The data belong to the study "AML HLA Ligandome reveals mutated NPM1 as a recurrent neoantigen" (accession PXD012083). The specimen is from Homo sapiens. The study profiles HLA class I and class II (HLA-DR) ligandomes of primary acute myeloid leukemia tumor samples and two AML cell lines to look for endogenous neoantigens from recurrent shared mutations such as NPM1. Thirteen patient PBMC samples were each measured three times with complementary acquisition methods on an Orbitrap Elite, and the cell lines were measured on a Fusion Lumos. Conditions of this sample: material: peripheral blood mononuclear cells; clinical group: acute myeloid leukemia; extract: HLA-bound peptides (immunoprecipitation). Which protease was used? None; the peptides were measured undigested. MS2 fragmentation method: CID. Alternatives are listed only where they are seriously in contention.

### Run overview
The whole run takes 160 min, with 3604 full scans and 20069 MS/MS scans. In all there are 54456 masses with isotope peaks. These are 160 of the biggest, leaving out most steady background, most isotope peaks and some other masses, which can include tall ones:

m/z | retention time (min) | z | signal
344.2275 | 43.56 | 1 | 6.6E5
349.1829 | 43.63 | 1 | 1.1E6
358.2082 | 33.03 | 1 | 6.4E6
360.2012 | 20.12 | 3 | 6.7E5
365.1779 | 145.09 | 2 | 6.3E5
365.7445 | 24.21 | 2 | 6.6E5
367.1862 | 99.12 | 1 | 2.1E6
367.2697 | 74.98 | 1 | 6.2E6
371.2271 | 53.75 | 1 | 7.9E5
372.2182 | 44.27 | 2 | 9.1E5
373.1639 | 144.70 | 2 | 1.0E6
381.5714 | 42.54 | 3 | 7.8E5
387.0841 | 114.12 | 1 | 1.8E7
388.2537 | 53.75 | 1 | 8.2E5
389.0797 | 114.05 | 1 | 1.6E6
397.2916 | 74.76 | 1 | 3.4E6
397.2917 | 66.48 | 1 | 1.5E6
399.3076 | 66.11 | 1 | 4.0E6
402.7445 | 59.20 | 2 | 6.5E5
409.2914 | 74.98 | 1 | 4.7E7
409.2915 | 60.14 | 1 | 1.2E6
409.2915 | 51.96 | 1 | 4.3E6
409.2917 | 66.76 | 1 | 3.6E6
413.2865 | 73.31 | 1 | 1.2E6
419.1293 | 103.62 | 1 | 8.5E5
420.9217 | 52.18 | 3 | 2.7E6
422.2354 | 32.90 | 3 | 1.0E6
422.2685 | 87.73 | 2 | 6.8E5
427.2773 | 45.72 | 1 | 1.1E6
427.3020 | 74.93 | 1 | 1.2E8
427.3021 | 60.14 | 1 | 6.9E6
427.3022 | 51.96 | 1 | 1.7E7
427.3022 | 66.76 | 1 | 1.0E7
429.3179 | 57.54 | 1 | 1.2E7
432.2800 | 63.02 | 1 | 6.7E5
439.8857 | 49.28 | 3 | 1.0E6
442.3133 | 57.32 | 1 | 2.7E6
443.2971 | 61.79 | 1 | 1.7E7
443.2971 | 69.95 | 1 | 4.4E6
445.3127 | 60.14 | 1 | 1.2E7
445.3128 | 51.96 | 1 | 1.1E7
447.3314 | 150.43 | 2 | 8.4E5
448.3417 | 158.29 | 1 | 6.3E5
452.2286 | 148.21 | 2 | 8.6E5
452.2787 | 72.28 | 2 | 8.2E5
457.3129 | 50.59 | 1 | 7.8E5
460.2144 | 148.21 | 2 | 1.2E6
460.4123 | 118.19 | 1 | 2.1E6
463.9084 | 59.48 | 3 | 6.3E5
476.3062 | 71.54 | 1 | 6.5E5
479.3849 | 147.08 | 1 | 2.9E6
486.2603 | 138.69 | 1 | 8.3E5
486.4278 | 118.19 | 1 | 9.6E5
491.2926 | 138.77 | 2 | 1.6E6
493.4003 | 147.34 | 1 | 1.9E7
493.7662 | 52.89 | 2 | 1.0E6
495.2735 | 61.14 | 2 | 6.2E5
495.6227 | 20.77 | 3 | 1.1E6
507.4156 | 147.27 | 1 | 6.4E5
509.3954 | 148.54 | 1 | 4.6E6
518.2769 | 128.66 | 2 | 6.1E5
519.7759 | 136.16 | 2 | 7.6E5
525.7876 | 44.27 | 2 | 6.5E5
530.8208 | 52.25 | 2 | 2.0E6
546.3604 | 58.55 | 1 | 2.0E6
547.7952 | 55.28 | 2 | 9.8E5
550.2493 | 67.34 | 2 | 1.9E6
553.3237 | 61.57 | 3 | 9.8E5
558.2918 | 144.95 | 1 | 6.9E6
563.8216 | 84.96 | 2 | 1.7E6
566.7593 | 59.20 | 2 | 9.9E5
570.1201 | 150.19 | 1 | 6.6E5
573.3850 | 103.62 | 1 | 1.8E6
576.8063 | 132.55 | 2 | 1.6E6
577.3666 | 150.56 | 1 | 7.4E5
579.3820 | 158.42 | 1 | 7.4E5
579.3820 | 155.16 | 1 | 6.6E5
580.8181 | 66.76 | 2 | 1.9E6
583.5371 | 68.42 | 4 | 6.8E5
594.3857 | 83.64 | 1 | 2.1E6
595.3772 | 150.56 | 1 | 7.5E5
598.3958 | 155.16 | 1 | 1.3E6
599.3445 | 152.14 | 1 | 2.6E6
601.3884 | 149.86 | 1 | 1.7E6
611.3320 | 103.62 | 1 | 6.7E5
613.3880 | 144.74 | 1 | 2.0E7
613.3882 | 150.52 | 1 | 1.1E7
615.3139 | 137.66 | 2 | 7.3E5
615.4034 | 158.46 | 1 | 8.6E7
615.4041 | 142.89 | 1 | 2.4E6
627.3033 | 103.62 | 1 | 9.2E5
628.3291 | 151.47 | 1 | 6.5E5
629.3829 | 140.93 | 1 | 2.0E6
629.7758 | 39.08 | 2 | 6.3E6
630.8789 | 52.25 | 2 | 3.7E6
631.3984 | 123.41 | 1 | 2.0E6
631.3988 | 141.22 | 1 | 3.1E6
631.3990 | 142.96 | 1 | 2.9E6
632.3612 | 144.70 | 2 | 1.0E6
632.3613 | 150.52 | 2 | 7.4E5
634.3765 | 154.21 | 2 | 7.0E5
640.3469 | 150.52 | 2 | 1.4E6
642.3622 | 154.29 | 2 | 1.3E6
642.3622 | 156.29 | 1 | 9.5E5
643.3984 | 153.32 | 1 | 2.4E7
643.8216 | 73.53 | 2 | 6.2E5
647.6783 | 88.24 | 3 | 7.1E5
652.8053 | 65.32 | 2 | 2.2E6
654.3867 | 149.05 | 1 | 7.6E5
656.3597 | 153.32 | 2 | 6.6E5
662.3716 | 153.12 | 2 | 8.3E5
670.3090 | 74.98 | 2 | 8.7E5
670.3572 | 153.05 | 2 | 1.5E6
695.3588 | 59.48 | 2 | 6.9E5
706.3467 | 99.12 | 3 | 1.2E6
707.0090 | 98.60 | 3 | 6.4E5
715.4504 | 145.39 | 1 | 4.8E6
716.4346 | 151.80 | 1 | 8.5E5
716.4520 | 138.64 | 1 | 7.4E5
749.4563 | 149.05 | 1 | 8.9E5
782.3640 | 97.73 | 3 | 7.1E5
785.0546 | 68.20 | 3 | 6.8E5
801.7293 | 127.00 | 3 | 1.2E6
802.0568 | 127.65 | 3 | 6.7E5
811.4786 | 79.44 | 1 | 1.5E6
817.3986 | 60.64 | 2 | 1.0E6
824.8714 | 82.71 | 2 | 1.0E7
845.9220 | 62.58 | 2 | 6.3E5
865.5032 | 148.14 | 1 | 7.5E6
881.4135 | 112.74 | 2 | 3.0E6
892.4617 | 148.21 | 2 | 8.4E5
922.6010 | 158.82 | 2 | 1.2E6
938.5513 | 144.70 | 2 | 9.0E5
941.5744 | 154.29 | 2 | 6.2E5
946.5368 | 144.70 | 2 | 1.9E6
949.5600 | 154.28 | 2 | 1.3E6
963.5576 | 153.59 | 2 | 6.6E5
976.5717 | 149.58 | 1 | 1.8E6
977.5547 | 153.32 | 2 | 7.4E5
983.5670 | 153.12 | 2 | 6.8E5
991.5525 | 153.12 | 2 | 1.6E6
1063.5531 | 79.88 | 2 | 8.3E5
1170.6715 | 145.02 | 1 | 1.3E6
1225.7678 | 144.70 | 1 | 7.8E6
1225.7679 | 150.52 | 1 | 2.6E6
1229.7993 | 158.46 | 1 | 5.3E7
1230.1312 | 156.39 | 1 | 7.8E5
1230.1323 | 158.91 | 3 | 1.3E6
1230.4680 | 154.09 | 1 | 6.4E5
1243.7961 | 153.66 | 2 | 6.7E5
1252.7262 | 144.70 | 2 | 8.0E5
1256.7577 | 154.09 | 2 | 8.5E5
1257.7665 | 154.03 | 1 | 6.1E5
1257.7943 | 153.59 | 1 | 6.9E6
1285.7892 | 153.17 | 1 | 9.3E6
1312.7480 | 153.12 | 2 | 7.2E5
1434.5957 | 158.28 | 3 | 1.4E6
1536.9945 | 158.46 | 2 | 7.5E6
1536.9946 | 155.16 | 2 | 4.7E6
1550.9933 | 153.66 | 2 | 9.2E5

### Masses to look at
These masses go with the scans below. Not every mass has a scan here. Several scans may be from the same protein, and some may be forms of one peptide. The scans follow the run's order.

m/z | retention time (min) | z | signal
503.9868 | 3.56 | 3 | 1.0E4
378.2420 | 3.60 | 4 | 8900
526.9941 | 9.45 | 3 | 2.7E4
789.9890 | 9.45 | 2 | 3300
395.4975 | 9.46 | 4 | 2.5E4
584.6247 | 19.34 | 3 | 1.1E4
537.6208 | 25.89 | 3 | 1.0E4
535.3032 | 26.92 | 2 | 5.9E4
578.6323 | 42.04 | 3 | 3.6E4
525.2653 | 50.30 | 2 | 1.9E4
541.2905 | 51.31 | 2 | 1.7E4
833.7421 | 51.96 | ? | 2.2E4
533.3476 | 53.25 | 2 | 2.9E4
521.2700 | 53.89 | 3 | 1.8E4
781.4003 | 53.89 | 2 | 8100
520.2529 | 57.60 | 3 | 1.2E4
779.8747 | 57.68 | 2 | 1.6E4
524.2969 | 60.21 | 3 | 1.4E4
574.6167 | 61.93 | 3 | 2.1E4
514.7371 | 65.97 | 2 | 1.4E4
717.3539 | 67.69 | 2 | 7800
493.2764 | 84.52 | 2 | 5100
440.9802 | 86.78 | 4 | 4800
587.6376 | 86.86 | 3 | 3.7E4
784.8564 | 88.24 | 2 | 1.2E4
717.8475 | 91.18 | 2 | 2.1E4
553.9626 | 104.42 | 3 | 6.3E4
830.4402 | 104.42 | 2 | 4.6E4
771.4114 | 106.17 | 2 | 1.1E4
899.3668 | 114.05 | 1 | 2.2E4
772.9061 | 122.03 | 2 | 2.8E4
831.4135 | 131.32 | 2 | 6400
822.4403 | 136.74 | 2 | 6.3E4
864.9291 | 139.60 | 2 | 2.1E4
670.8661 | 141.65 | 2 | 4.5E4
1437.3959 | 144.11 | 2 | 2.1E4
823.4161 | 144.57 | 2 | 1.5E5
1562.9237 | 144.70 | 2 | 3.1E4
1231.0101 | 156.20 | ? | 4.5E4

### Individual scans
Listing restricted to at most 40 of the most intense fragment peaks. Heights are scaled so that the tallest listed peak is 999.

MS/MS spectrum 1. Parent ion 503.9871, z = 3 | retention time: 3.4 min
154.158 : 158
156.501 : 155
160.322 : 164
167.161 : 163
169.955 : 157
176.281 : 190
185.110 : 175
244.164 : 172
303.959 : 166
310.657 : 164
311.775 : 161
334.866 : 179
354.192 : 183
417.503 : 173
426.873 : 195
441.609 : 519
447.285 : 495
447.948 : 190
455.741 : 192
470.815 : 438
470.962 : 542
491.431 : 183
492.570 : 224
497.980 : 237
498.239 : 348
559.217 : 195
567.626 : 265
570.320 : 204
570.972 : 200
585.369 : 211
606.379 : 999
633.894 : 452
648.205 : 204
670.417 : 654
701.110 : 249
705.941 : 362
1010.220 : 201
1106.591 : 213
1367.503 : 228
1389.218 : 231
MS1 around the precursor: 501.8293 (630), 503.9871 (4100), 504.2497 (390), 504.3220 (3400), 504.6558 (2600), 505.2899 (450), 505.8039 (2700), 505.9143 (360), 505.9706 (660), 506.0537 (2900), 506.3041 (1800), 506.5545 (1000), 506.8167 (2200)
Suggested sequence: VAKSAKKVKTPQPK
Est. probability: 0.90
Peak identities: 244.164 y2, 570.320 y5, 606.379 y11++, 670.417 y12++, 447.285 y12+++, 705.941 y13++, 470.962 y13+++, 585.369 b6, 470.815 b9++, 633.894 b12++, 185.110 b4-NH3++, 497.980 precursor-H2O+++

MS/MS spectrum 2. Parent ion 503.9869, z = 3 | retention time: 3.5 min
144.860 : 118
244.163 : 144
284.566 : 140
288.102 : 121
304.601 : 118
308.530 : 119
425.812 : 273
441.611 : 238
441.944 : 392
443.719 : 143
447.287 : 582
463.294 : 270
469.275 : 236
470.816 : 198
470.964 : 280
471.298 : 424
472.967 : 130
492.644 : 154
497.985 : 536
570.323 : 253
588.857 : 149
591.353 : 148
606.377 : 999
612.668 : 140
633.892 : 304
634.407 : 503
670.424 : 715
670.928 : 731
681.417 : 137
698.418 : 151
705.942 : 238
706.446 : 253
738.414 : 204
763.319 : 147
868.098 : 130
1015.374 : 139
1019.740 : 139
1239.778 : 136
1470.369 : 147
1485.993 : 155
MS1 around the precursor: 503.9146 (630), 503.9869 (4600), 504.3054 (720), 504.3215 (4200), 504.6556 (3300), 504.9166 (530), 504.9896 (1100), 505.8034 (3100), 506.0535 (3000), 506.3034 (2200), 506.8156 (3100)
The same precursor as scan 1 and at about the same time. The peaks in common include scan 1's b12++, y2, y5, y11++, y12++, y12+++, y13++ and y13+++.
Suggested sequence: VAKSAKKVKTPQPK
Est. probability: 0.99
Peak identities: 244.163 y2, 469.275 y4, 570.323 y5, 698.418 y6, 463.294 y8++, 606.377 y11++, 670.424 y12++, 447.287 y12+++, 705.942 y13++, 470.964 y13+++, 470.816 b9++, 633.892 b12++, 497.985 precursor-H2O+++, 471.298 y13+++ M+1, 670.928 y12++ M+1, 706.446 y13++ M+1

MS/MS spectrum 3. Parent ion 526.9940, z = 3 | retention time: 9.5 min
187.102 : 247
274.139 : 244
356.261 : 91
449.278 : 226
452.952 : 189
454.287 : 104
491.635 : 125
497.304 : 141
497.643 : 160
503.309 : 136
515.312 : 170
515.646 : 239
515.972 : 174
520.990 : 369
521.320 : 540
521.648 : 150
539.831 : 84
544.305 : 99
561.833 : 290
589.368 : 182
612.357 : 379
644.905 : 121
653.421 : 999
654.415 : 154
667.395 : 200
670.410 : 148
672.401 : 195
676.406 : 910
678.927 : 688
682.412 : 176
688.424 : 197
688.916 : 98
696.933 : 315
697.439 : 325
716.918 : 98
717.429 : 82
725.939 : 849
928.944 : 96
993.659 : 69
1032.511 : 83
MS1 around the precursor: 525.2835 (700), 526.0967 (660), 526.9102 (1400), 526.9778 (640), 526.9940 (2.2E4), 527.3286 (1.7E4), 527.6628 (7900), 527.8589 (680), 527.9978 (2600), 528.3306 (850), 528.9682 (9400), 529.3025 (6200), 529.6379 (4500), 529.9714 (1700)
Suggested sequence: KVKTPQPKKAAKSPA
Est. probability: 0.99
Peak identities: 274.139 y3, 544.305 y6, 672.401 y7, 449.278 y9++, 561.833 y11++, 612.357 y12++, 676.406 y13++, 725.939 y14++, 356.261 b3, 682.412 b6, 454.287 b8++, 589.368 b11++, 653.421 b12++, 696.933 b13++, 667.395 y13-H2O++, 717.429 y14-NH3++, 644.905 b12-NH3++, 688.424 b13-NH3++, 520.990 precursor-H2O+++, 521.320 precursor-NH3+++, 697.439 b13++ M+1

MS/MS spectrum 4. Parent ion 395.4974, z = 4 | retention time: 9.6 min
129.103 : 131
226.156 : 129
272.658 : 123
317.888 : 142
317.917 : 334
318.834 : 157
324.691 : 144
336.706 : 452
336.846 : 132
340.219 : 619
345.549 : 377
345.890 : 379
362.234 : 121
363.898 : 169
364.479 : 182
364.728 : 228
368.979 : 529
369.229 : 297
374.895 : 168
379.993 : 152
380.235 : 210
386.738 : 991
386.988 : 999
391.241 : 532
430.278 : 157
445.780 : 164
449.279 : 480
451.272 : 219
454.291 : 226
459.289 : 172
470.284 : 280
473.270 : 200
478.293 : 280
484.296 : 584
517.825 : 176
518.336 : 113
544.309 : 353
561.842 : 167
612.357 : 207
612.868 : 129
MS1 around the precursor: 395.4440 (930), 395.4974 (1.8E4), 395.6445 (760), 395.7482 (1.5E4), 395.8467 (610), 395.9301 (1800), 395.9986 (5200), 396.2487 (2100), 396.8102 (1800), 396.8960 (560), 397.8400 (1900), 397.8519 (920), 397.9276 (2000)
The same neutral mass as scan 3, at another charge and at about the same time. Recurring here: scan 3's b8++, y6, y9++, y11++ and y12++.
Suggested sequence: KVKTPQPKKAAKSPA
Est. probability: 0.99
Peak identities: 473.270 y5, 544.309 y6, 272.658 y6++, 336.706 y7++, 449.279 y9++, 561.842 y11++, 374.895 y11+++, 612.357 y12++, 451.272 y13+++, 484.296 y14+++, 454.291 b8++, 518.336 b9++, 345.890 b9+++, 445.780 b8-NH3++, 391.241 precursor-NH3++++

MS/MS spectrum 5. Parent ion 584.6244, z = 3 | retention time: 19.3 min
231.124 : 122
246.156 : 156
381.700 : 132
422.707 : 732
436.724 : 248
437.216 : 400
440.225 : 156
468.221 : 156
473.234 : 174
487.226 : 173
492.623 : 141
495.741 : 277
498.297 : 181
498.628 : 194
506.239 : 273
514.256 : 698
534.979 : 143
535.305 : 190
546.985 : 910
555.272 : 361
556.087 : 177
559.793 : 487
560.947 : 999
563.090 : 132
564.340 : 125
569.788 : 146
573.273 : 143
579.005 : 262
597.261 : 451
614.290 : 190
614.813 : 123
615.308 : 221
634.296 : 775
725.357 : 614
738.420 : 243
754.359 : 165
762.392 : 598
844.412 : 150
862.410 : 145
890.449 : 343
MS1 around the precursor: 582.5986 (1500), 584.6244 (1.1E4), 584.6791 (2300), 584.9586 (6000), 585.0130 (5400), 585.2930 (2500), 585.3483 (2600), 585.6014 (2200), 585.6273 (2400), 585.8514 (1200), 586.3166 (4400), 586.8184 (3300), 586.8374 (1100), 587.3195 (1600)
Suggested sequence: [-17.0265]-QAREEKHQKQMERA
Est. probability: 0.99
Peak identities: 246.156 y2, 506.239 y4, 634.296 y5, 762.392 y6, 381.700 y6++, 890.449 y7, 514.256 y8++, 468.221 b4, 597.261 b5, 725.357 b6, 862.410 b7, 495.741 b8++, 559.793 b9++, 436.724 y7-H2O++, 437.216 y7-NH3++, 569.788 y9-NH3++, 844.412 b7-H2O, 422.707 b7-H2O++, 487.226 b8-NH3++, 614.813 b10-H2O++, 615.308 b10-NH3++, 440.225 a4

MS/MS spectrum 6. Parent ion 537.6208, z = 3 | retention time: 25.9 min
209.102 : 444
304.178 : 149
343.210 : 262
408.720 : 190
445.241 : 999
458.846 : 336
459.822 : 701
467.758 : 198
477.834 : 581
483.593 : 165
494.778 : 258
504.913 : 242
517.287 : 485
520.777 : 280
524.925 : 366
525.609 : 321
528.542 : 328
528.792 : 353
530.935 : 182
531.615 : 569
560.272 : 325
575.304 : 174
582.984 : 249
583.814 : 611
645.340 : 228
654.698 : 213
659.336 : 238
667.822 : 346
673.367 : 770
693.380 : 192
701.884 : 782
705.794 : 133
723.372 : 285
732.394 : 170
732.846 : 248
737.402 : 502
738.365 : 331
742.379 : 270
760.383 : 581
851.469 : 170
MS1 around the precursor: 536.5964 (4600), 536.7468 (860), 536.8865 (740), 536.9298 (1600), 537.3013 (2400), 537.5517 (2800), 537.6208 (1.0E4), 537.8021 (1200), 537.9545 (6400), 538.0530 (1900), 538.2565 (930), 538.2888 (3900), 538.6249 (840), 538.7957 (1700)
Suggested sequence: HAITATQKTVDGPSGK
Est. probability: 0.99
Peak identities: 445.241 y5, 560.272 y6, 659.336 y7, 760.383 y8, 645.340 y13++, 701.884 y14++, 737.402 y15++, 209.102 b2, 723.372 b7, 851.469 b8, 583.814 b11++, 742.379 y8-H2O, 693.380 y14-NH3++, 304.178 b3-H2O, 467.758 b9-H2O++, 517.287 b10-H2O++, 575.304 b11-NH3++, 531.615 precursor-H2O+++

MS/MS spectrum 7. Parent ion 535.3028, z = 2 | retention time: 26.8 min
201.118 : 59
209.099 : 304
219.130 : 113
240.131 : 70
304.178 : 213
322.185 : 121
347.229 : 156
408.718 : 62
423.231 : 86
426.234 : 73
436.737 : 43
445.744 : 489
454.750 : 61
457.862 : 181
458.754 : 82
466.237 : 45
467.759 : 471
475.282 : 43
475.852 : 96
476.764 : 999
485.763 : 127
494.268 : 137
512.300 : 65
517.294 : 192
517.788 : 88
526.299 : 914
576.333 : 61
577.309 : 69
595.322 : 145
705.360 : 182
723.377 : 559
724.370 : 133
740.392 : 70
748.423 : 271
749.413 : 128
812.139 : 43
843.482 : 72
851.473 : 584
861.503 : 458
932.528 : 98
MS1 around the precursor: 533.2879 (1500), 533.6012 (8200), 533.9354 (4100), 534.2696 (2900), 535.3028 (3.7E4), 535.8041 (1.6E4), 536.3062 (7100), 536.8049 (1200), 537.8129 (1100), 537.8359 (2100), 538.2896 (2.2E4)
Relative to scan 6, this peptide measures about 541.25 Da lighter. Shared peaks include scan 6's b7 and b8. Shifted by that mass: scan 6's y8 to 219.130 (y2 here).
Suggested sequence: HAITATQKTV
Est. probability: 0.99
Peak identities: 219.130 y2, 347.229 y3, 475.282 y4, 576.333 y5, 748.423 y7, 861.503 y8, 932.528 y9, 322.185 b3, 423.231 b4, 494.268 b5, 595.322 b6, 723.377 b7, 851.473 b8, 426.234 b8++, 476.764 b9++, 843.482 y8-H2O, 304.178 b3-H2O, 577.309 b6-H2O, 705.360 b7-H2O, 467.759 b9-H2O++, 526.299 precursor-H2O++

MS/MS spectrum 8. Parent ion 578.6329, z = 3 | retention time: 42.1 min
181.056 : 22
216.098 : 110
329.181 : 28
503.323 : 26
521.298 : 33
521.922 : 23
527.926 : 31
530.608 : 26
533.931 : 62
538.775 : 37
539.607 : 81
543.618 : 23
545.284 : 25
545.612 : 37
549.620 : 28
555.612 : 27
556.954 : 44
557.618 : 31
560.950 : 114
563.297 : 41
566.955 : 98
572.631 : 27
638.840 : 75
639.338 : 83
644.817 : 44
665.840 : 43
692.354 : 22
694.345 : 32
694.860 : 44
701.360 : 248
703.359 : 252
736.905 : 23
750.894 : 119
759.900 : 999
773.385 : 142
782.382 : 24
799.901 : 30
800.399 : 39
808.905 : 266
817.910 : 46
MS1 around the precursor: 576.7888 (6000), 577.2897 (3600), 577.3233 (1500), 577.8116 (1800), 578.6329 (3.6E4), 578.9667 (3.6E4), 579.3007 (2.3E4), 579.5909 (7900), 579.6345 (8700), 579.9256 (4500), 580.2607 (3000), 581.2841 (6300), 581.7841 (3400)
Suggested sequence: SQLEMARQKKESEAV
Est. probability: 0.90
Peak identities: 638.840 y11++, 703.359 y12++, 759.900 y13++, 549.620 y14+++, 216.098 b2, 329.181 b3, 773.385 b13++, 808.905 b14++, 750.894 y13-H2O++, 799.901 b14-H2O++, 800.399 b14-NH3++, 572.631 precursor-H2O+++, 639.338 y11++ M+1

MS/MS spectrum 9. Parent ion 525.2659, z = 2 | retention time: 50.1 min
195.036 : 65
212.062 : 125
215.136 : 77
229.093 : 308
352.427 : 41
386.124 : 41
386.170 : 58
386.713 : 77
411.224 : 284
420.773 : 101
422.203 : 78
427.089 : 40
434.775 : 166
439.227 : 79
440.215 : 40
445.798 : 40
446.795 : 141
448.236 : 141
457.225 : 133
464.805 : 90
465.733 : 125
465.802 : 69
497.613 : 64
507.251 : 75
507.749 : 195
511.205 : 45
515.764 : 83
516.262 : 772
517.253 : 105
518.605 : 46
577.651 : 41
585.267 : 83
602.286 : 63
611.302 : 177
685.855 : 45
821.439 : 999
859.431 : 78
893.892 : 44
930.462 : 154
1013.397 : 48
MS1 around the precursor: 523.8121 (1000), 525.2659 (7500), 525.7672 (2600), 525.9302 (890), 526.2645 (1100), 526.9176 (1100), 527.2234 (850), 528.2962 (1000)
Suggested sequence: NNPLYKEAT
Est. probability: 0.99
Peak identities: 448.236 y4, 611.302 y5, 821.439 y7, 411.224 y7++, 229.093 b2, 439.227 b4, 602.286 b5, 859.431 b7, 930.462 b8, 465.733 b8++, 212.062 b2-NH3, 422.203 b4-NH3, 585.267 b5-NH3, 457.225 b8-NH3++, 516.262 precursor-H2O++

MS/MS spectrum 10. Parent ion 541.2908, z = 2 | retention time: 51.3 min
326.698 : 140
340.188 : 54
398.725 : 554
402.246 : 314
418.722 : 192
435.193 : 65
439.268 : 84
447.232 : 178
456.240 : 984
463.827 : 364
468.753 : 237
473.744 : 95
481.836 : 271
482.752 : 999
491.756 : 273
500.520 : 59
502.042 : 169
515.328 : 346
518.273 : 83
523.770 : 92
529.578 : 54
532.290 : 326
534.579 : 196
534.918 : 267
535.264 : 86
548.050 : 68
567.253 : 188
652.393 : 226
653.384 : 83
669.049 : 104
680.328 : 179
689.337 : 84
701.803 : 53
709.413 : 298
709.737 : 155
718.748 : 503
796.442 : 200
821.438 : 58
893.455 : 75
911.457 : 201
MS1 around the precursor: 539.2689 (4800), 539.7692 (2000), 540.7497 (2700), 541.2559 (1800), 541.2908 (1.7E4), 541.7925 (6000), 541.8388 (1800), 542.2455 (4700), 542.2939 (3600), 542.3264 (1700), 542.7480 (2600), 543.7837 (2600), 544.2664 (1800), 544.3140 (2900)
Suggested sequence: GLDSGHIRGAV
Est. probability: 0.99
Peak identities: 402.246 y4, 515.328 y5, 652.393 y6, 326.698 y6++, 709.413 y7, 796.442 y8, 398.725 y8++, 911.457 y9, 456.240 y9++, 567.253 b6, 680.328 b7, 418.722 b8++, 893.455 b9, 447.232 b9++, 482.752 b10++, 473.744 b10-H2O++, 532.290 precursor-H2O++

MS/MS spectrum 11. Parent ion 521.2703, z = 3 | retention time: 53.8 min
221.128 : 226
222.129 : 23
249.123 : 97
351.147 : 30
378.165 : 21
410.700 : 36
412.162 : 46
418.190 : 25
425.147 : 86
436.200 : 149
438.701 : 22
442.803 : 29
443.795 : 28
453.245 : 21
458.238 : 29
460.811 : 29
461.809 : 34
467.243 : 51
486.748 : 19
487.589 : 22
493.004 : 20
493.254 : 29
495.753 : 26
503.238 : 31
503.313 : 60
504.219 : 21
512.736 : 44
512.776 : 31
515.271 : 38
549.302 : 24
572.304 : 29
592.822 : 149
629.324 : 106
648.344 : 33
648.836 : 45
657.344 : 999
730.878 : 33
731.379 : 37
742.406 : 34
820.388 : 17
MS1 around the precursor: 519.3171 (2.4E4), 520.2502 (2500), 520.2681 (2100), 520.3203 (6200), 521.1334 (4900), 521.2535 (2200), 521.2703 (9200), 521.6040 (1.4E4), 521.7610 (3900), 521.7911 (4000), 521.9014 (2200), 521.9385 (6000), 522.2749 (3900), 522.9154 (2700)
Suggested sequence: TFESRAQLGGPEAAK
Est. probability: 0.99
Peak identities: 572.304 y6, 629.324 y7, 742.406 y8, 549.302 y11++, 592.822 y12++, 657.344 y13++, 730.878 y14++, 487.589 y14+++, 249.123 b2, 378.165 b3, 820.388 b7, 410.700 b7++, 467.243 b8++, 495.753 b9++, 648.344 y13-H2O++, 648.836 y13-NH3++, 458.238 b8-H2O++, 486.748 b9-H2O++, 221.128 a2, 515.271 precursor-H2O+++, 731.379 y14++ M+1

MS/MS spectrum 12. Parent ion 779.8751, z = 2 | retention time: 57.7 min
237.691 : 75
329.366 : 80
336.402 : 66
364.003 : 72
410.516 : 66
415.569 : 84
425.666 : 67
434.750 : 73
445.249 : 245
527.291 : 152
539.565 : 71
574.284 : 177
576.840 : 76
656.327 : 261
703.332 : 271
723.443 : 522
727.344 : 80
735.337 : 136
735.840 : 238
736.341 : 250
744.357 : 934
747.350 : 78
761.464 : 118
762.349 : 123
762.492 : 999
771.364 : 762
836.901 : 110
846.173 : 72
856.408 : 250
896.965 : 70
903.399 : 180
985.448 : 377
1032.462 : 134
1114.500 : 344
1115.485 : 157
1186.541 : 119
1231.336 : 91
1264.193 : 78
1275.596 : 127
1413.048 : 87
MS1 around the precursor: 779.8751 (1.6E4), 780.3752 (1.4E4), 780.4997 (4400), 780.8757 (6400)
Suggested sequence: RQLEEAEEEAQRA
Est. probability: 0.90
Peak identities: 445.249 y4, 574.284 y5, 703.332 y6, 903.399 y8, 1032.462 y9, 527.291 b4, 656.327 b5, 856.408 b7, 985.448 b8, 1114.500 b9, 735.337 b12++, 771.364 precursor-NH3++, 735.840 b12++ M+1, 736.341 b12++ M+2

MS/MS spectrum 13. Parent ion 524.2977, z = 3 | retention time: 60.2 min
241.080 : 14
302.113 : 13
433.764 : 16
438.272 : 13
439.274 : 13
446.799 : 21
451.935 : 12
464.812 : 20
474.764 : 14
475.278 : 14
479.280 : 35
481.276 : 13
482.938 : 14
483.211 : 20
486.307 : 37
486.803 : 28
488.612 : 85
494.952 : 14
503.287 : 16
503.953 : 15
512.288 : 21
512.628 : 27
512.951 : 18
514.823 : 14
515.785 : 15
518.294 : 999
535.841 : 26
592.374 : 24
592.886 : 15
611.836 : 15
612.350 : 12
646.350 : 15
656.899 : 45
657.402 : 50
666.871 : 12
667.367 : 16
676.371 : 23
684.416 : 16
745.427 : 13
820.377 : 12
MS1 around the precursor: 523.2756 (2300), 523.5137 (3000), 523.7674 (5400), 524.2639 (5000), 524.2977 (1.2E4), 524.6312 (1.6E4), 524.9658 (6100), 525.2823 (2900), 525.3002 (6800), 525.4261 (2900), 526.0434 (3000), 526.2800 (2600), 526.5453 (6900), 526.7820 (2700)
Suggested sequence: EEELVKVREKQLA
Est. probability: 0.90
Peak identities: 486.307 y8++, 535.841 y9++, 592.374 y10++, 656.899 y11++, 438.272 y11+++, 241.080 b2-H2O, 483.211 b4-H2O, 611.836 b10-H2O++, 676.371 b11-NH3++, 518.294 precursor-H2O+++, 657.402 y11++ M+1

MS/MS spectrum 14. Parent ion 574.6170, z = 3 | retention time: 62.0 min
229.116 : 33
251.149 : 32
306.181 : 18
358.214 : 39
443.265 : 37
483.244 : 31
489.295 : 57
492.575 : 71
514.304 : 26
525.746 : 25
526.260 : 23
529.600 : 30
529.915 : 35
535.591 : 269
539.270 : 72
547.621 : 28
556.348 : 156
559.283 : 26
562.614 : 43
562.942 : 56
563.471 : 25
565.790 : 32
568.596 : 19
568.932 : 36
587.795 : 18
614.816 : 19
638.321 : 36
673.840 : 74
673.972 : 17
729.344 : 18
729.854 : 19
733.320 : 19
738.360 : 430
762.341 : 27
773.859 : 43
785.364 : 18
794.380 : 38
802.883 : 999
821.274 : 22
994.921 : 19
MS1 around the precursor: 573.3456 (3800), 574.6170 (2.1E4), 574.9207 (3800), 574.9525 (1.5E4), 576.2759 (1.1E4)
Suggested sequence: LHEDKKYYPTAEEV
Est. probability: 0.99
Peak identities: 251.149 b2, 539.270 b8++, 587.795 b9++, 638.321 b10++, 673.840 b11++, 738.360 b12++, 802.883 b13++, 229.116 y2-H2O, 729.854 b12-NH3++

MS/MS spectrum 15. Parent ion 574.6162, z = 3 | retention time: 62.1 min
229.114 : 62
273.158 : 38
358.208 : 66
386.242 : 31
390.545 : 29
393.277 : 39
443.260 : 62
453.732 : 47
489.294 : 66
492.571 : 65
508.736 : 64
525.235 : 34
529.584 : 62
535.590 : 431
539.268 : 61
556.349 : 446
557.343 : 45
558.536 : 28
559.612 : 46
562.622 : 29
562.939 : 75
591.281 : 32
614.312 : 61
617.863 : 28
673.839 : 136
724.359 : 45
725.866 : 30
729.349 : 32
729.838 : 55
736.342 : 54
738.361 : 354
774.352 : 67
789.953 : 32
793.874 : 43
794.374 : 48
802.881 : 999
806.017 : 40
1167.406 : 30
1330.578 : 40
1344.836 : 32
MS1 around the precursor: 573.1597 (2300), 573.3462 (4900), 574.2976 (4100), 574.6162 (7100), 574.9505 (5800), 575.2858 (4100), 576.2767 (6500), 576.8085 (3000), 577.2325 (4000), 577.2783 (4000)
Same precursor as scan 14 and at about the same time. The peaks in common include scan 14's b8++, b11++, b12++ and b13++.
Suggested sequence: LHEDKKYYPTAEEV
Est. probability: 0.90
Peak identities: 614.312 y10++, 736.342 y12++, 539.268 b8++, 673.839 b11++, 738.361 b12++, 802.881 b13++, 229.114 y2-H2O, 729.349 b12-H2O++, 729.838 b12-NH3++, 793.874 b13-H2O++, 794.374 b13-NH3++, 525.235 int(YYPT)

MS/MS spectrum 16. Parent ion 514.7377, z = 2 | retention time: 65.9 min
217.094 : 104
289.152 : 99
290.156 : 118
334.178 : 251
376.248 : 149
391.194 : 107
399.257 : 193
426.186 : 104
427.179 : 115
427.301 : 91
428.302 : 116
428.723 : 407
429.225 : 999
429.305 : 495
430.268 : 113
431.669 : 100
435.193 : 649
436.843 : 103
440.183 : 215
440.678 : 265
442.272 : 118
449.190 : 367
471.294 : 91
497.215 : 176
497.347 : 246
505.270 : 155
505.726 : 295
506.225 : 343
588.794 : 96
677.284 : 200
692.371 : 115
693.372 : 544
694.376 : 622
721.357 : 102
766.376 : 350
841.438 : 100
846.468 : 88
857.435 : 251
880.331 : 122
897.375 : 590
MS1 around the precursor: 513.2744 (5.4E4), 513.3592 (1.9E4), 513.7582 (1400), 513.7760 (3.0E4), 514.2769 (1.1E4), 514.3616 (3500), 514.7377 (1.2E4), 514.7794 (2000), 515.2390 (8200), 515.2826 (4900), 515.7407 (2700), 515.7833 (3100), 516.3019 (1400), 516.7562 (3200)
Suggested sequence: FDKDGNGYI
Est. probability: 0.98
Peak identities: 766.376 y7, 391.194 b3, 506.225 b4, 677.284 b6, 897.375 b8, 449.190 b8++, 334.178 y3-H2O, 880.331 b8-NH3, 440.183 b8-H2O++, 440.678 b8-NH3++, 505.726 precursor-H2O++

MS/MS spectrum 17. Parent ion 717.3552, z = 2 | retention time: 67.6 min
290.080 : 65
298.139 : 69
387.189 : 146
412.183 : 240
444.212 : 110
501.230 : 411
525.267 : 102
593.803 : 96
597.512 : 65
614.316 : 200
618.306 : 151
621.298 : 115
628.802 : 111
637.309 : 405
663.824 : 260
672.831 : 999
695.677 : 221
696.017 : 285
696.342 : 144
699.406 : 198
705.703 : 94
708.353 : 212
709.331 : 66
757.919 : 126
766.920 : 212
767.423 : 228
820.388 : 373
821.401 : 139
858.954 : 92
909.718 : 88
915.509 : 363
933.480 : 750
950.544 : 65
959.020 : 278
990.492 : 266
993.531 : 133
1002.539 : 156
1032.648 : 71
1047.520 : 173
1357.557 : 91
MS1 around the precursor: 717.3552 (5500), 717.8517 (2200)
Relative to scan 11, the neutral mass is about 128.09 Da lighter. Recurring here: scan 11's b7. Shifted by that mass: that scan's y6 to 444.212 (y5 here), y7 to 501.230 (y6 here), y8 to 614.316 (y7 here).
Suggested sequence: TFESRAQLGGPEAA
Est. probability: 0.99
Peak identities: 387.189 y4, 444.212 y5, 501.230 y6, 614.316 y7, 621.298 b5, 820.388 b7, 933.480 b8, 990.492 b9, 1047.520 b10, 637.309 b12++, 672.831 b13++, 628.802 b12-NH3++, 663.824 b13-H2O++, 708.353 precursor-H2O++, 298.139 int(PEA)

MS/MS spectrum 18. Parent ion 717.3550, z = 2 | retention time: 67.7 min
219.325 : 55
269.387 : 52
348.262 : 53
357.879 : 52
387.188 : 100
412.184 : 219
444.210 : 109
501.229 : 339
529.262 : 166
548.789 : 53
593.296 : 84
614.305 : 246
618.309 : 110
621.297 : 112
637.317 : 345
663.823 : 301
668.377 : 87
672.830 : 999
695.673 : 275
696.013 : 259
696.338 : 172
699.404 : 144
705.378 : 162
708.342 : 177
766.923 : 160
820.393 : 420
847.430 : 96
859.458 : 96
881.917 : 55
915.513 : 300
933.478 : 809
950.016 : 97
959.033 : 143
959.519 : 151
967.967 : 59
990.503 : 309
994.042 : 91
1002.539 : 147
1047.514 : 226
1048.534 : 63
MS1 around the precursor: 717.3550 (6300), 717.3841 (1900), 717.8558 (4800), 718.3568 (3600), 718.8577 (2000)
Same precursor as scan 17 and at about the same time. Recurring here: that scan's b9, b10, b12++, b13++, y4, y5, y6 and y7.
Suggested sequence: TFESRAQLGGPEAA
Est. probability: 0.99
Peak identities: 387.188 y4, 444.210 y5, 501.229 y6, 614.305 y7, 593.296 y12++, 621.297 b5, 820.393 b7, 933.478 b8, 990.503 b9, 1047.514 b10, 637.317 b12++, 672.830 b13++, 663.823 b13-H2O++, 708.342 precursor-H2O++

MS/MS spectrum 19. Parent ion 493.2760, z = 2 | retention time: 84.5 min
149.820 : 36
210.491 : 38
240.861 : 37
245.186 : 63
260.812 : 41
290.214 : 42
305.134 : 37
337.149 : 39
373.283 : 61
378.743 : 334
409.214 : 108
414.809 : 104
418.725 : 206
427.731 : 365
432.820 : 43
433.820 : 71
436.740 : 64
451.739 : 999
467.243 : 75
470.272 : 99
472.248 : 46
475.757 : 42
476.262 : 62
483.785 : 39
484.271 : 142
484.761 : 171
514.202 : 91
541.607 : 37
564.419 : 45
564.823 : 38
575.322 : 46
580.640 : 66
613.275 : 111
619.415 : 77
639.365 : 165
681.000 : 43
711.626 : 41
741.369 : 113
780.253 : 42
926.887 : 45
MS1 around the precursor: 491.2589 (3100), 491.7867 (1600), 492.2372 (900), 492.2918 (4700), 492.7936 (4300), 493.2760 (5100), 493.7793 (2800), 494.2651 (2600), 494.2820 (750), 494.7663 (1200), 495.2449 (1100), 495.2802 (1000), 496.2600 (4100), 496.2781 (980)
Suggested sequence: NDHFVKLI
Est. probability: 0.95
Peak identities: 245.186 y2, 373.283 y3, 619.415 y5, 378.743 y6++, 514.202 b4, 613.275 b5, 741.369 b6, 427.731 b7++, 418.725 b7-H2O++, 484.271 precursor-H2O++, 484.761 precursor-NH3++

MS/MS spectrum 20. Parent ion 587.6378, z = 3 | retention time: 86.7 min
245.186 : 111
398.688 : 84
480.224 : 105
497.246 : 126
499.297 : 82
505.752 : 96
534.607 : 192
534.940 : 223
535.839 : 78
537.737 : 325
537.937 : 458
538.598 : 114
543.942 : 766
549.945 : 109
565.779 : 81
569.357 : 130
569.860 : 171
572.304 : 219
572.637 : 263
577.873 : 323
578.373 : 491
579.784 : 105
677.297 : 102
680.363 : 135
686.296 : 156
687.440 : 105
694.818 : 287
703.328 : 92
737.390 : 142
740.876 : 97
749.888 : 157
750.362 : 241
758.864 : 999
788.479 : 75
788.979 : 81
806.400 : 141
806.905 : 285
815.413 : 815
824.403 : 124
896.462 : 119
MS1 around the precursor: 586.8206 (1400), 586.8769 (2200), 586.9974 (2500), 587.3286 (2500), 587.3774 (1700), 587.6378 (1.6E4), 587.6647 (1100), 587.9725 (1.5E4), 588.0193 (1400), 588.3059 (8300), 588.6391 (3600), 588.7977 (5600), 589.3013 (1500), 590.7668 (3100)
Suggested sequence: MGVNHEKYDNSLKII
Est. probability: 0.99
Peak identities: 245.186 y2, 687.440 y6, 680.363 y11++, 737.390 y12++, 398.688 b7++, 480.224 b8++, 537.737 b9++, 694.818 b12++, 758.864 b13++, 815.413 b14++, 686.296 b12-NH3++, 806.400 b14-H2O++

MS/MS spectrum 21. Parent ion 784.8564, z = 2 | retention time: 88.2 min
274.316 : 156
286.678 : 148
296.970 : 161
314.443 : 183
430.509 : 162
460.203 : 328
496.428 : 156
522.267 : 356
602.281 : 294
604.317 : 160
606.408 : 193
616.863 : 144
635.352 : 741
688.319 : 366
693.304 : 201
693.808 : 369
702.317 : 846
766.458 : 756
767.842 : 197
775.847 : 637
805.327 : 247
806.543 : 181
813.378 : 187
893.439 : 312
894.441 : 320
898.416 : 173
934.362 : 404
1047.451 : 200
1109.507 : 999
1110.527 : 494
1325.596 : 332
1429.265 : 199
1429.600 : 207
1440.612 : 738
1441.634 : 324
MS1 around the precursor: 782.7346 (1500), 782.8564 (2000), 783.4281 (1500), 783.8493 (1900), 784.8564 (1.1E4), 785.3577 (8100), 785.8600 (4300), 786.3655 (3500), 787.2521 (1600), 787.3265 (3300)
Suggested sequence: KDTDSEEEIREAF
Est. probability: 0.99
Peak identities: 522.267 y4, 635.352 y5, 893.439 y7, 1109.507 y9, 1325.596 y11, 1440.612 y12, 460.203 b4, 805.327 b7, 934.362 b8, 1047.451 b9, 602.281 b10++, 702.317 b12++, 693.304 b12-H2O++, 693.808 b12-NH3++, 775.847 precursor-H2O++, 894.441 y7 M+1

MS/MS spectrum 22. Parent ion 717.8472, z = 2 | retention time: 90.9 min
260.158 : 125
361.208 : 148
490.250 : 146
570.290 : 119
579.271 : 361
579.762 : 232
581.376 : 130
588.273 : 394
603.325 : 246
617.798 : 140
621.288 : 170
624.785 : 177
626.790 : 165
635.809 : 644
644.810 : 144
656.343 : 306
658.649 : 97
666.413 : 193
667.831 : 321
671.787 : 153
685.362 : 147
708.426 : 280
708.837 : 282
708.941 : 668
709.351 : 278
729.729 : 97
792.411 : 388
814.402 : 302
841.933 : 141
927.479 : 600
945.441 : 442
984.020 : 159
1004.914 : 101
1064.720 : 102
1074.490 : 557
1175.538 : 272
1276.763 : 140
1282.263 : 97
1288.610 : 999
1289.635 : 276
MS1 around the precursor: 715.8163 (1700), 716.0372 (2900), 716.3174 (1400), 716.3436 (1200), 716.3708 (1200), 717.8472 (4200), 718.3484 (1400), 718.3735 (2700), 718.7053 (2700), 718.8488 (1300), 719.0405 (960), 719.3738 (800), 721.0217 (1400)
Suggested sequence: AENRLTEMETLQ
Est. probability: 0.99
Peak identities: 260.158 y2, 361.208 y3, 490.250 y4, 621.288 y5, 617.798 y10++, 685.362 b6, 814.402 b7, 945.441 b8, 1074.490 b9, 1175.538 b10, 588.273 b10++, 1288.610 b11, 644.810 b11++, 579.271 b10-H2O++, 579.762 b10-NH3++, 635.809 b11-H2O++, 708.837 precursor-H2O++

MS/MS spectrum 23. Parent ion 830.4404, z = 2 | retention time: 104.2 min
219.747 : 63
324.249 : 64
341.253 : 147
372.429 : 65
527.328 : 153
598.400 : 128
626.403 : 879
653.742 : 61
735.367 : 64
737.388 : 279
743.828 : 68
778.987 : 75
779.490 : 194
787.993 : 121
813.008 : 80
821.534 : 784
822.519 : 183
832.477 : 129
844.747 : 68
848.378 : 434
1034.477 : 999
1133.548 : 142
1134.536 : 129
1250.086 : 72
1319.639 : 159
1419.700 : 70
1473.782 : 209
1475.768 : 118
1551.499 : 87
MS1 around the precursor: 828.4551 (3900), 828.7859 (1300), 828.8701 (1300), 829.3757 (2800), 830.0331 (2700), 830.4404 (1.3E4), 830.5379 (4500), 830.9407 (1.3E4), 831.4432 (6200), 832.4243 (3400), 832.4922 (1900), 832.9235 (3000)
Suggested sequence: KLVWVPSDKSGFEPA
Est. probability: 0.90
Peak identities: 735.367 y7, 1034.477 y10, 1133.548 y11, 1319.639 y12, 341.253 b3, 527.328 b4, 626.403 b5, 1473.782 b13, 737.388 b13++

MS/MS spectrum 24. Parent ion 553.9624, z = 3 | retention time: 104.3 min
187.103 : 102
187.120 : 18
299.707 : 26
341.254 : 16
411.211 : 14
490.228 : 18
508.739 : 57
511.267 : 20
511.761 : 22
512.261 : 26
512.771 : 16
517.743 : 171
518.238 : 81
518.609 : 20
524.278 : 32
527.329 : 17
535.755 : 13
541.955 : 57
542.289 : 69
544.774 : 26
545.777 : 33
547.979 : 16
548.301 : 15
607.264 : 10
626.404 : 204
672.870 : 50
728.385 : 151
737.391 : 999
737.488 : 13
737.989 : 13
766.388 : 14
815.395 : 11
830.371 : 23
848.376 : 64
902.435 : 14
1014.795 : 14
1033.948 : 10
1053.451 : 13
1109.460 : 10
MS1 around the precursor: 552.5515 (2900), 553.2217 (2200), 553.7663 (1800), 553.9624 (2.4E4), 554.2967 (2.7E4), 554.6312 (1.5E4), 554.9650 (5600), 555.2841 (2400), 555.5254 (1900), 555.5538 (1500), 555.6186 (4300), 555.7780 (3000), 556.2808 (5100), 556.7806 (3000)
Same neutral mass as scan 23, in a different charge state and at about the same time. Shared peaks include that scan's b3, b4, b5 and b13++.
Suggested sequence: KLVWVPSDKSGFEPA
Est. probability: 0.99
Peak identities: 607.264 y6, 517.743 y10++, 766.388 y14++, 511.267 y14+++, 341.254 b3, 527.329 b4, 626.404 b5, 672.870 b12++, 737.391 b13++, 508.739 y10-H2O++, 728.385 b13-H2O++

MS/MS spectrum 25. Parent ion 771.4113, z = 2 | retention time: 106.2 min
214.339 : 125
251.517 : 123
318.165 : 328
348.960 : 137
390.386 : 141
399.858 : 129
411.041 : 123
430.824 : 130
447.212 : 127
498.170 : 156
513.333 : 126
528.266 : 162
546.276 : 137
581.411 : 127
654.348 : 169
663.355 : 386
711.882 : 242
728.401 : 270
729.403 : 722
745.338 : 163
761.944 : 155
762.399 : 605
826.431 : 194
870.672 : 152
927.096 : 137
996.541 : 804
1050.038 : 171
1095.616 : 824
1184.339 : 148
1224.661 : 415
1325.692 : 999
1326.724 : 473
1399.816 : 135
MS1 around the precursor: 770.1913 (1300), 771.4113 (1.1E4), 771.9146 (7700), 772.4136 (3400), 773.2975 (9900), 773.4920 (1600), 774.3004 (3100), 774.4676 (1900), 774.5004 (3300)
Suggested sequence: ALQERLDGLVETPT
Est. probability: 0.90
Peak identities: 318.165 y3, 447.212 y4, 546.276 y5, 826.431 b7, 996.541 b9, 1095.616 b10, 1224.661 b11, 1325.692 b12, 663.355 b12++, 711.882 b13++, 528.266 y5-H2O, 654.348 b12-H2O++, 762.399 precursor-H2O++

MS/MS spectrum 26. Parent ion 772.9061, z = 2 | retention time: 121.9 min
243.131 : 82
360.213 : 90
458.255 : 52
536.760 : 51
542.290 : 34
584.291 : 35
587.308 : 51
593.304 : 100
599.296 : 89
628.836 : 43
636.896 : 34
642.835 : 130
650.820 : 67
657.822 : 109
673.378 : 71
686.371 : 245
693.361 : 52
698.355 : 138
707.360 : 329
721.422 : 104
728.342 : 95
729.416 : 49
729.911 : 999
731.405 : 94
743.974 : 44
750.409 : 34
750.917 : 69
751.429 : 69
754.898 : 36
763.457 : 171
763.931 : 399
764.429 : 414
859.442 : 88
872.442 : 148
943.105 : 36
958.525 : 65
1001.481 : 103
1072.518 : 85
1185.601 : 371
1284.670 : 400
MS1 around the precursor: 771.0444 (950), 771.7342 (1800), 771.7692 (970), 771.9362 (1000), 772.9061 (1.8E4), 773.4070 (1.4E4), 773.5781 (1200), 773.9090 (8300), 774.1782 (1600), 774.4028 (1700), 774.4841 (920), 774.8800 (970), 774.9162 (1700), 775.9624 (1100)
Suggested sequence: SLKEEVGEEAIVEL
Est. probability: 0.99
Peak identities: 360.213 y3, 673.378 y6, 859.442 y8, 587.308 b5, 686.371 b6, 872.442 b8, 1001.481 b9, 1072.518 b10, 536.760 b10++, 1185.601 b11, 593.304 b11++, 1284.670 b12, 642.835 b12++, 707.360 b13++, 243.131 y2-H2O, 698.355 b13-H2O++

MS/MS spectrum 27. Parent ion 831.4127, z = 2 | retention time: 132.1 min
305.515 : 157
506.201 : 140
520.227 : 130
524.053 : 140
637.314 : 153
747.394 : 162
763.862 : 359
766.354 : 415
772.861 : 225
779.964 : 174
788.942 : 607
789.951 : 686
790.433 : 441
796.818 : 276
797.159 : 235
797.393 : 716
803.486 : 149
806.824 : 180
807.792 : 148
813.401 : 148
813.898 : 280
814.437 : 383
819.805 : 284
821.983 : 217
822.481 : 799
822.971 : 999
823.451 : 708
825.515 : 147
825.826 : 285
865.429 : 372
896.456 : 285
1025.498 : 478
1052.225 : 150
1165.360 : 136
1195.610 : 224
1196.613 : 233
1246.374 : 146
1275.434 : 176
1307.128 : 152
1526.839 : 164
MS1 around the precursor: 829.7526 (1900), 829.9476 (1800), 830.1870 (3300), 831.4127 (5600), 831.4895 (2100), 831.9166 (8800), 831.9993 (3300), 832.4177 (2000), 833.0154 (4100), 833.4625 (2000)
Suggested sequence: IHDNFGIVEGLM[+15.9949]TTV
Est. probability: 0.90
Peak identities: 637.314 y6, 766.354 y7, 865.429 y8, 797.393 b7, 896.456 b8, 1025.498 b9, 1195.610 b11, 772.861 b14++, 763.862 b14-H2O++, 1196.613 b11 M+1

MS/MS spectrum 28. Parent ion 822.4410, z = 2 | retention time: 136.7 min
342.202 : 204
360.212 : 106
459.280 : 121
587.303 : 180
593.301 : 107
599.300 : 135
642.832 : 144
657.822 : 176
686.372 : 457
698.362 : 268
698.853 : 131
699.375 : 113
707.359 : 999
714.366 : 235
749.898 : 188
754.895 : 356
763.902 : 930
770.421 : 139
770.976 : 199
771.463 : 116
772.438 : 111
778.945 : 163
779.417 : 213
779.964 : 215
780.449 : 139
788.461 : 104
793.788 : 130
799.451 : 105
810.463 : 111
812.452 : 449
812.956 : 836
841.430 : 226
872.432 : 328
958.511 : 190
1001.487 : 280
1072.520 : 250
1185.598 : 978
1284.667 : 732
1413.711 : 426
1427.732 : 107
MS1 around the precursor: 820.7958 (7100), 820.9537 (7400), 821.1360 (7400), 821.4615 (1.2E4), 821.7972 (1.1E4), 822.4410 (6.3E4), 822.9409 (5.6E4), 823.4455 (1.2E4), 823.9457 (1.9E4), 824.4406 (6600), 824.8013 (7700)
Relative to scan 26, this peptide measures about 99.07 Da heavier. Recurring here: scan 26's b8, b9, b10, b11, b11++, b12, b12++ and b13++. Moved by the same mass: scan 26's y3 to 459.280 (y4 here), y6 to 772.438 (y7 here), y8 to 958.511 (y9 here).
Suggested sequence: SLKEEVGEEAIVELV
Est. probability: 0.99
Peak identities: 360.212 y3, 459.280 y4, 772.438 y7, 958.511 y9, 587.303 b5, 686.372 b6, 872.432 b8, 1001.487 b9, 1072.520 b10, 1185.598 b11, 593.301 b11++, 1284.667 b12, 642.832 b12++, 1413.711 b13, 707.359 b13++, 763.902 b14++, 342.202 y3-H2O, 770.421 y14-NH3++, 698.362 b13-H2O++, 698.853 b13-NH3++, 754.895 b14-H2O++

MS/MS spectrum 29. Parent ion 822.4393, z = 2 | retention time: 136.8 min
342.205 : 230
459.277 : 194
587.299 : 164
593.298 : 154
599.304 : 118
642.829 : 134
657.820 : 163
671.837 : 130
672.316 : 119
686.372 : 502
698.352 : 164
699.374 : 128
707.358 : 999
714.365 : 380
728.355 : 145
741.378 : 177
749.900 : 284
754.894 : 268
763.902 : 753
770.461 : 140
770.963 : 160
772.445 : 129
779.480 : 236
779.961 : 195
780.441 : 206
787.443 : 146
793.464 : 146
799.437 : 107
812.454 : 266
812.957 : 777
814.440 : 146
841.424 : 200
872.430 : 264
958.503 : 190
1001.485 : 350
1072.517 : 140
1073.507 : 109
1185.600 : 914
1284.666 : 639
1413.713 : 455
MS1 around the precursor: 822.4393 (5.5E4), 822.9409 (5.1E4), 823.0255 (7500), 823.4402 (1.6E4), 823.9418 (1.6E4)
The same precursor as scan 28 and at about the same time. Shared peaks include scan 28's b12, b12++, b13, b13++, b14++, y4, y7 and y9.
Suggested sequence: SLKEEVGEEAIVELV
Est. probability: 0.99
Peak identities: 459.277 y4, 772.445 y7, 958.503 y9, 587.299 b5, 686.372 b6, 872.430 b8, 1001.485 b9, 1072.517 b10, 1185.600 b11, 593.298 b11++, 1284.666 b12, 642.829 b12++, 1413.713 b13, 707.358 b13++, 763.902 b14++, 342.205 y3-H2O, 698.352 b13-H2O++, 754.894 b14-H2O++

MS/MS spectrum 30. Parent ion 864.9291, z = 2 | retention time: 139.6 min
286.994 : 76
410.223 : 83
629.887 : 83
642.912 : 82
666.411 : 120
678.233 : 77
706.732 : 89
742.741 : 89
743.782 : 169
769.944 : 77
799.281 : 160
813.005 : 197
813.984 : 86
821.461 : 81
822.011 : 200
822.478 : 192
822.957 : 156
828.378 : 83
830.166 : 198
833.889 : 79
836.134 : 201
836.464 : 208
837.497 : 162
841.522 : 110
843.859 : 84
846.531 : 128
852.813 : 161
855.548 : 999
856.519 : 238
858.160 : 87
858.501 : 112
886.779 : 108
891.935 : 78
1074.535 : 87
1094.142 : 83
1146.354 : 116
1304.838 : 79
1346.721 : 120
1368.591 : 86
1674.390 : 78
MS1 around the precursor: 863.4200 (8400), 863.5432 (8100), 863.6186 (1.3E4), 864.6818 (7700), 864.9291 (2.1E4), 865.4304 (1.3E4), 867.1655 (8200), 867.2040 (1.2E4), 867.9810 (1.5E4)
Suggested sequence: no peptide assigned

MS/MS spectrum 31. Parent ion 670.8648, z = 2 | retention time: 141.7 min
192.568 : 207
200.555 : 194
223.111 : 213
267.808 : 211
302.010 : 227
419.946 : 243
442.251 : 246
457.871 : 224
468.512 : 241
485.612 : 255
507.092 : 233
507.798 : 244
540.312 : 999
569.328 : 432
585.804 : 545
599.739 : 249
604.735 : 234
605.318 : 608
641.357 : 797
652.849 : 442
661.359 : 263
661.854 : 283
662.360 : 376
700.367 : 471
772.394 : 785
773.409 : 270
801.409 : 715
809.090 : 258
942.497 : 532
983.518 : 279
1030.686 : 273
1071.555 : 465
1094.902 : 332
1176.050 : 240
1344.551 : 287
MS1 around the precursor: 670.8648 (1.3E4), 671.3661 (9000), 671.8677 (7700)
Suggested sequence: GIVEGLMTTVHAI
Est. probability: 0.99
Peak identities: 540.312 y5, 641.357 y6, 772.394 y7, 942.497 y9, 1071.555 y10, 585.804 y11++, 569.328 b6, 700.367 b7, 801.409 b8, 605.318 b12++, 983.518 b10-H2O, 661.854 precursor-H2O++, 662.360 precursor-NH3++

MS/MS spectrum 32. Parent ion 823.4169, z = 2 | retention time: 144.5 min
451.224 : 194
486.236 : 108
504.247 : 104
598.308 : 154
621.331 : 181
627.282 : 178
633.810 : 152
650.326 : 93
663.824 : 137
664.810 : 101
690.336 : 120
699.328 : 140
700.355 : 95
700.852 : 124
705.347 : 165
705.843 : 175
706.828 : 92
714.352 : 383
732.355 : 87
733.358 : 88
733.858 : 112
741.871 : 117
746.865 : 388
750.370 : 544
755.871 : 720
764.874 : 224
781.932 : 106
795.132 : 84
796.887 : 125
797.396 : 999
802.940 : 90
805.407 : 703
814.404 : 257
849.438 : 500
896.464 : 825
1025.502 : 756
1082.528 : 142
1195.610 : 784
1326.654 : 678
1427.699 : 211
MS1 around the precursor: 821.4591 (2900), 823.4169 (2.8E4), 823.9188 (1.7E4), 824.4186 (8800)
Against scan 27, the neutral mass is about 15.99 Da lighter. The peaks in common include scan 27's b7, b8, b9 and b11. Shifted by that mass, divided by the ion's charge: scan 27's b14++ to 764.874, y6 to 621.331, y7 to 750.370, y8 to 849.438.
Suggested sequence: IHDNFGIVEGLMTTV
Est. probability: 0.99
Peak identities: 451.224 y4, 621.331 y6, 750.370 y7, 849.438 y8, 627.282 b5, 797.396 b7, 896.464 b8, 1025.502 b9, 1082.528 b10, 1195.610 b11, 598.308 b11++, 1326.654 b12, 663.824 b12++, 1427.699 b13, 714.352 b13++, 764.874 b14++, 732.355 y7-H2O, 504.247 b9-H2O++, 705.347 b13-H2O++, 705.843 b13-NH3++, 755.871 b14-H2O++, 814.404 precursor-H2O++

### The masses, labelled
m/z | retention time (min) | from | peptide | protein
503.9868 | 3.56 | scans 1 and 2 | VAKSAKKVKTPQPK | H1-3
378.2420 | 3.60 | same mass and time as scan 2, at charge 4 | VAKSAKKVKTPQPK | H1-3
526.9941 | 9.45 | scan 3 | KVKTPQPKKAAKSPA | H1-3
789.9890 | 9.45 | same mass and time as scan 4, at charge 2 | KVKTPQPKKAAKSPA | H1-3
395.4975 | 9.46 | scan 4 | KVKTPQPKKAAKSPA | H1-3
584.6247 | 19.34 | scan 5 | [-17.0265]-QAREEKHQKQMERA | MSN
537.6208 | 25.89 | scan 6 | HAITATQKTVDGPSGK | GAPDH
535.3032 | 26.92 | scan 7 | HAITATQKTV | GAPDH
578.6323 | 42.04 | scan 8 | SQLEMARQKKESEAV | MSN
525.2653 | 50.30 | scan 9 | NNPLYKEAT | ITGB3
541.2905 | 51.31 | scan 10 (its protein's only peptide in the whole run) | GLDSGHIRGAV | TST (rests on one peptide)
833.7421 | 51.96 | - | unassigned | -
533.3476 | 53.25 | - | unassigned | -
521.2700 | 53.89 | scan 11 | TFESRAQLGGPEAAK | HSPB1
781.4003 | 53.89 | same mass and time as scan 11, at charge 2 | TFESRAQLGGPEAAK | HSPB1
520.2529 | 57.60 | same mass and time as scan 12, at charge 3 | RQLEEAEEEAQRA | MYH9
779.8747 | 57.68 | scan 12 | RQLEEAEEEAQRA | MYH9
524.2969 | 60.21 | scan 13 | EEELVKVREKQLA | MYH9
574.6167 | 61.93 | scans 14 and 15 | LHEDKKYYPTAEEV | EFTUD2
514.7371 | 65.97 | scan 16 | FDKDGNGYI | CALM1
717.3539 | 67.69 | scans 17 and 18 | TFESRAQLGGPEAA | HSPB1
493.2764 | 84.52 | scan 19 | NDHFVKLI | GAPDH
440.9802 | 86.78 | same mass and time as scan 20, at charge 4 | MGVNHEKYDNSLKII | GAPDH
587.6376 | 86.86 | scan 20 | MGVNHEKYDNSLKII | GAPDH
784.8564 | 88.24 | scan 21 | KDTDSEEEIREAF | CALM1
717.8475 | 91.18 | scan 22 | AENRLTEMETLQ | MYH9
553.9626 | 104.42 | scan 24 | KLVWVPSDKSGFEPA | MYH9
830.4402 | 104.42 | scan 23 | KLVWVPSDKSGFEPA | MYH9
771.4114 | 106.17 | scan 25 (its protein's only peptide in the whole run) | ALQERLDGLVETPT | NAP1L1 (rests on one peptide)
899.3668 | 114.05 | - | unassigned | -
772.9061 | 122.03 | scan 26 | SLKEEVGEEAIVEL | MYH9
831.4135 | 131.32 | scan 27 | IHDNFGIVEGLM[+15.9949]TTV | GAPDH
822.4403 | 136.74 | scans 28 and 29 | SLKEEVGEEAIVELV | MYH9
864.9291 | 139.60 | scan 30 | unassigned | -
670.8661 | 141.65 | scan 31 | GIVEGLMTTVHAI | GAPDH
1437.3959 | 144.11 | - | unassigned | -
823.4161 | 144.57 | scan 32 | IHDNFGIVEGLMTTV | GAPDH
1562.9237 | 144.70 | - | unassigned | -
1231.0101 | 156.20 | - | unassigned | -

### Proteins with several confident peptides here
- Scans 1, 2, 3 and 4: 2 peptides of Histone H1.3 (H1-3, P16402). These scans cover residues 171-191 of its 221 residues.
- Scans 5 and 8: 2 peptides of Moesin (MSN, P26038). These scans cover residues 308-321 and 429-443 of its 577 residues.
- Scans 6, 7, 19, 20, 27, 31 and 32: 6 peptides of Glyceraldehyde-3-phosphate dehydrogenase (GAPDH, P04406). These scans cover residues 133-147, 164-194 and 304-311 of its 335 residues.
- Scans 11, 17 and 18: 2 peptides of Heat shock protein beta-1 (HSPB1, P04792). These scans cover residues 184-198 of its 205 residues.
- Scans 12, 13, 22, 23, 24, 26, 28 and 29: 6 peptides of Myosin-9 (MYH9, P35579). These scans cover residues 30-59, 851-875 and 1877-1889 of its 1960 residues.
- Scans 16 and 21: 2 peptides of Calmodulin-1 (CALM1, P0DP23). These scans cover residues 78-90 and 93-101 of its 149 residues.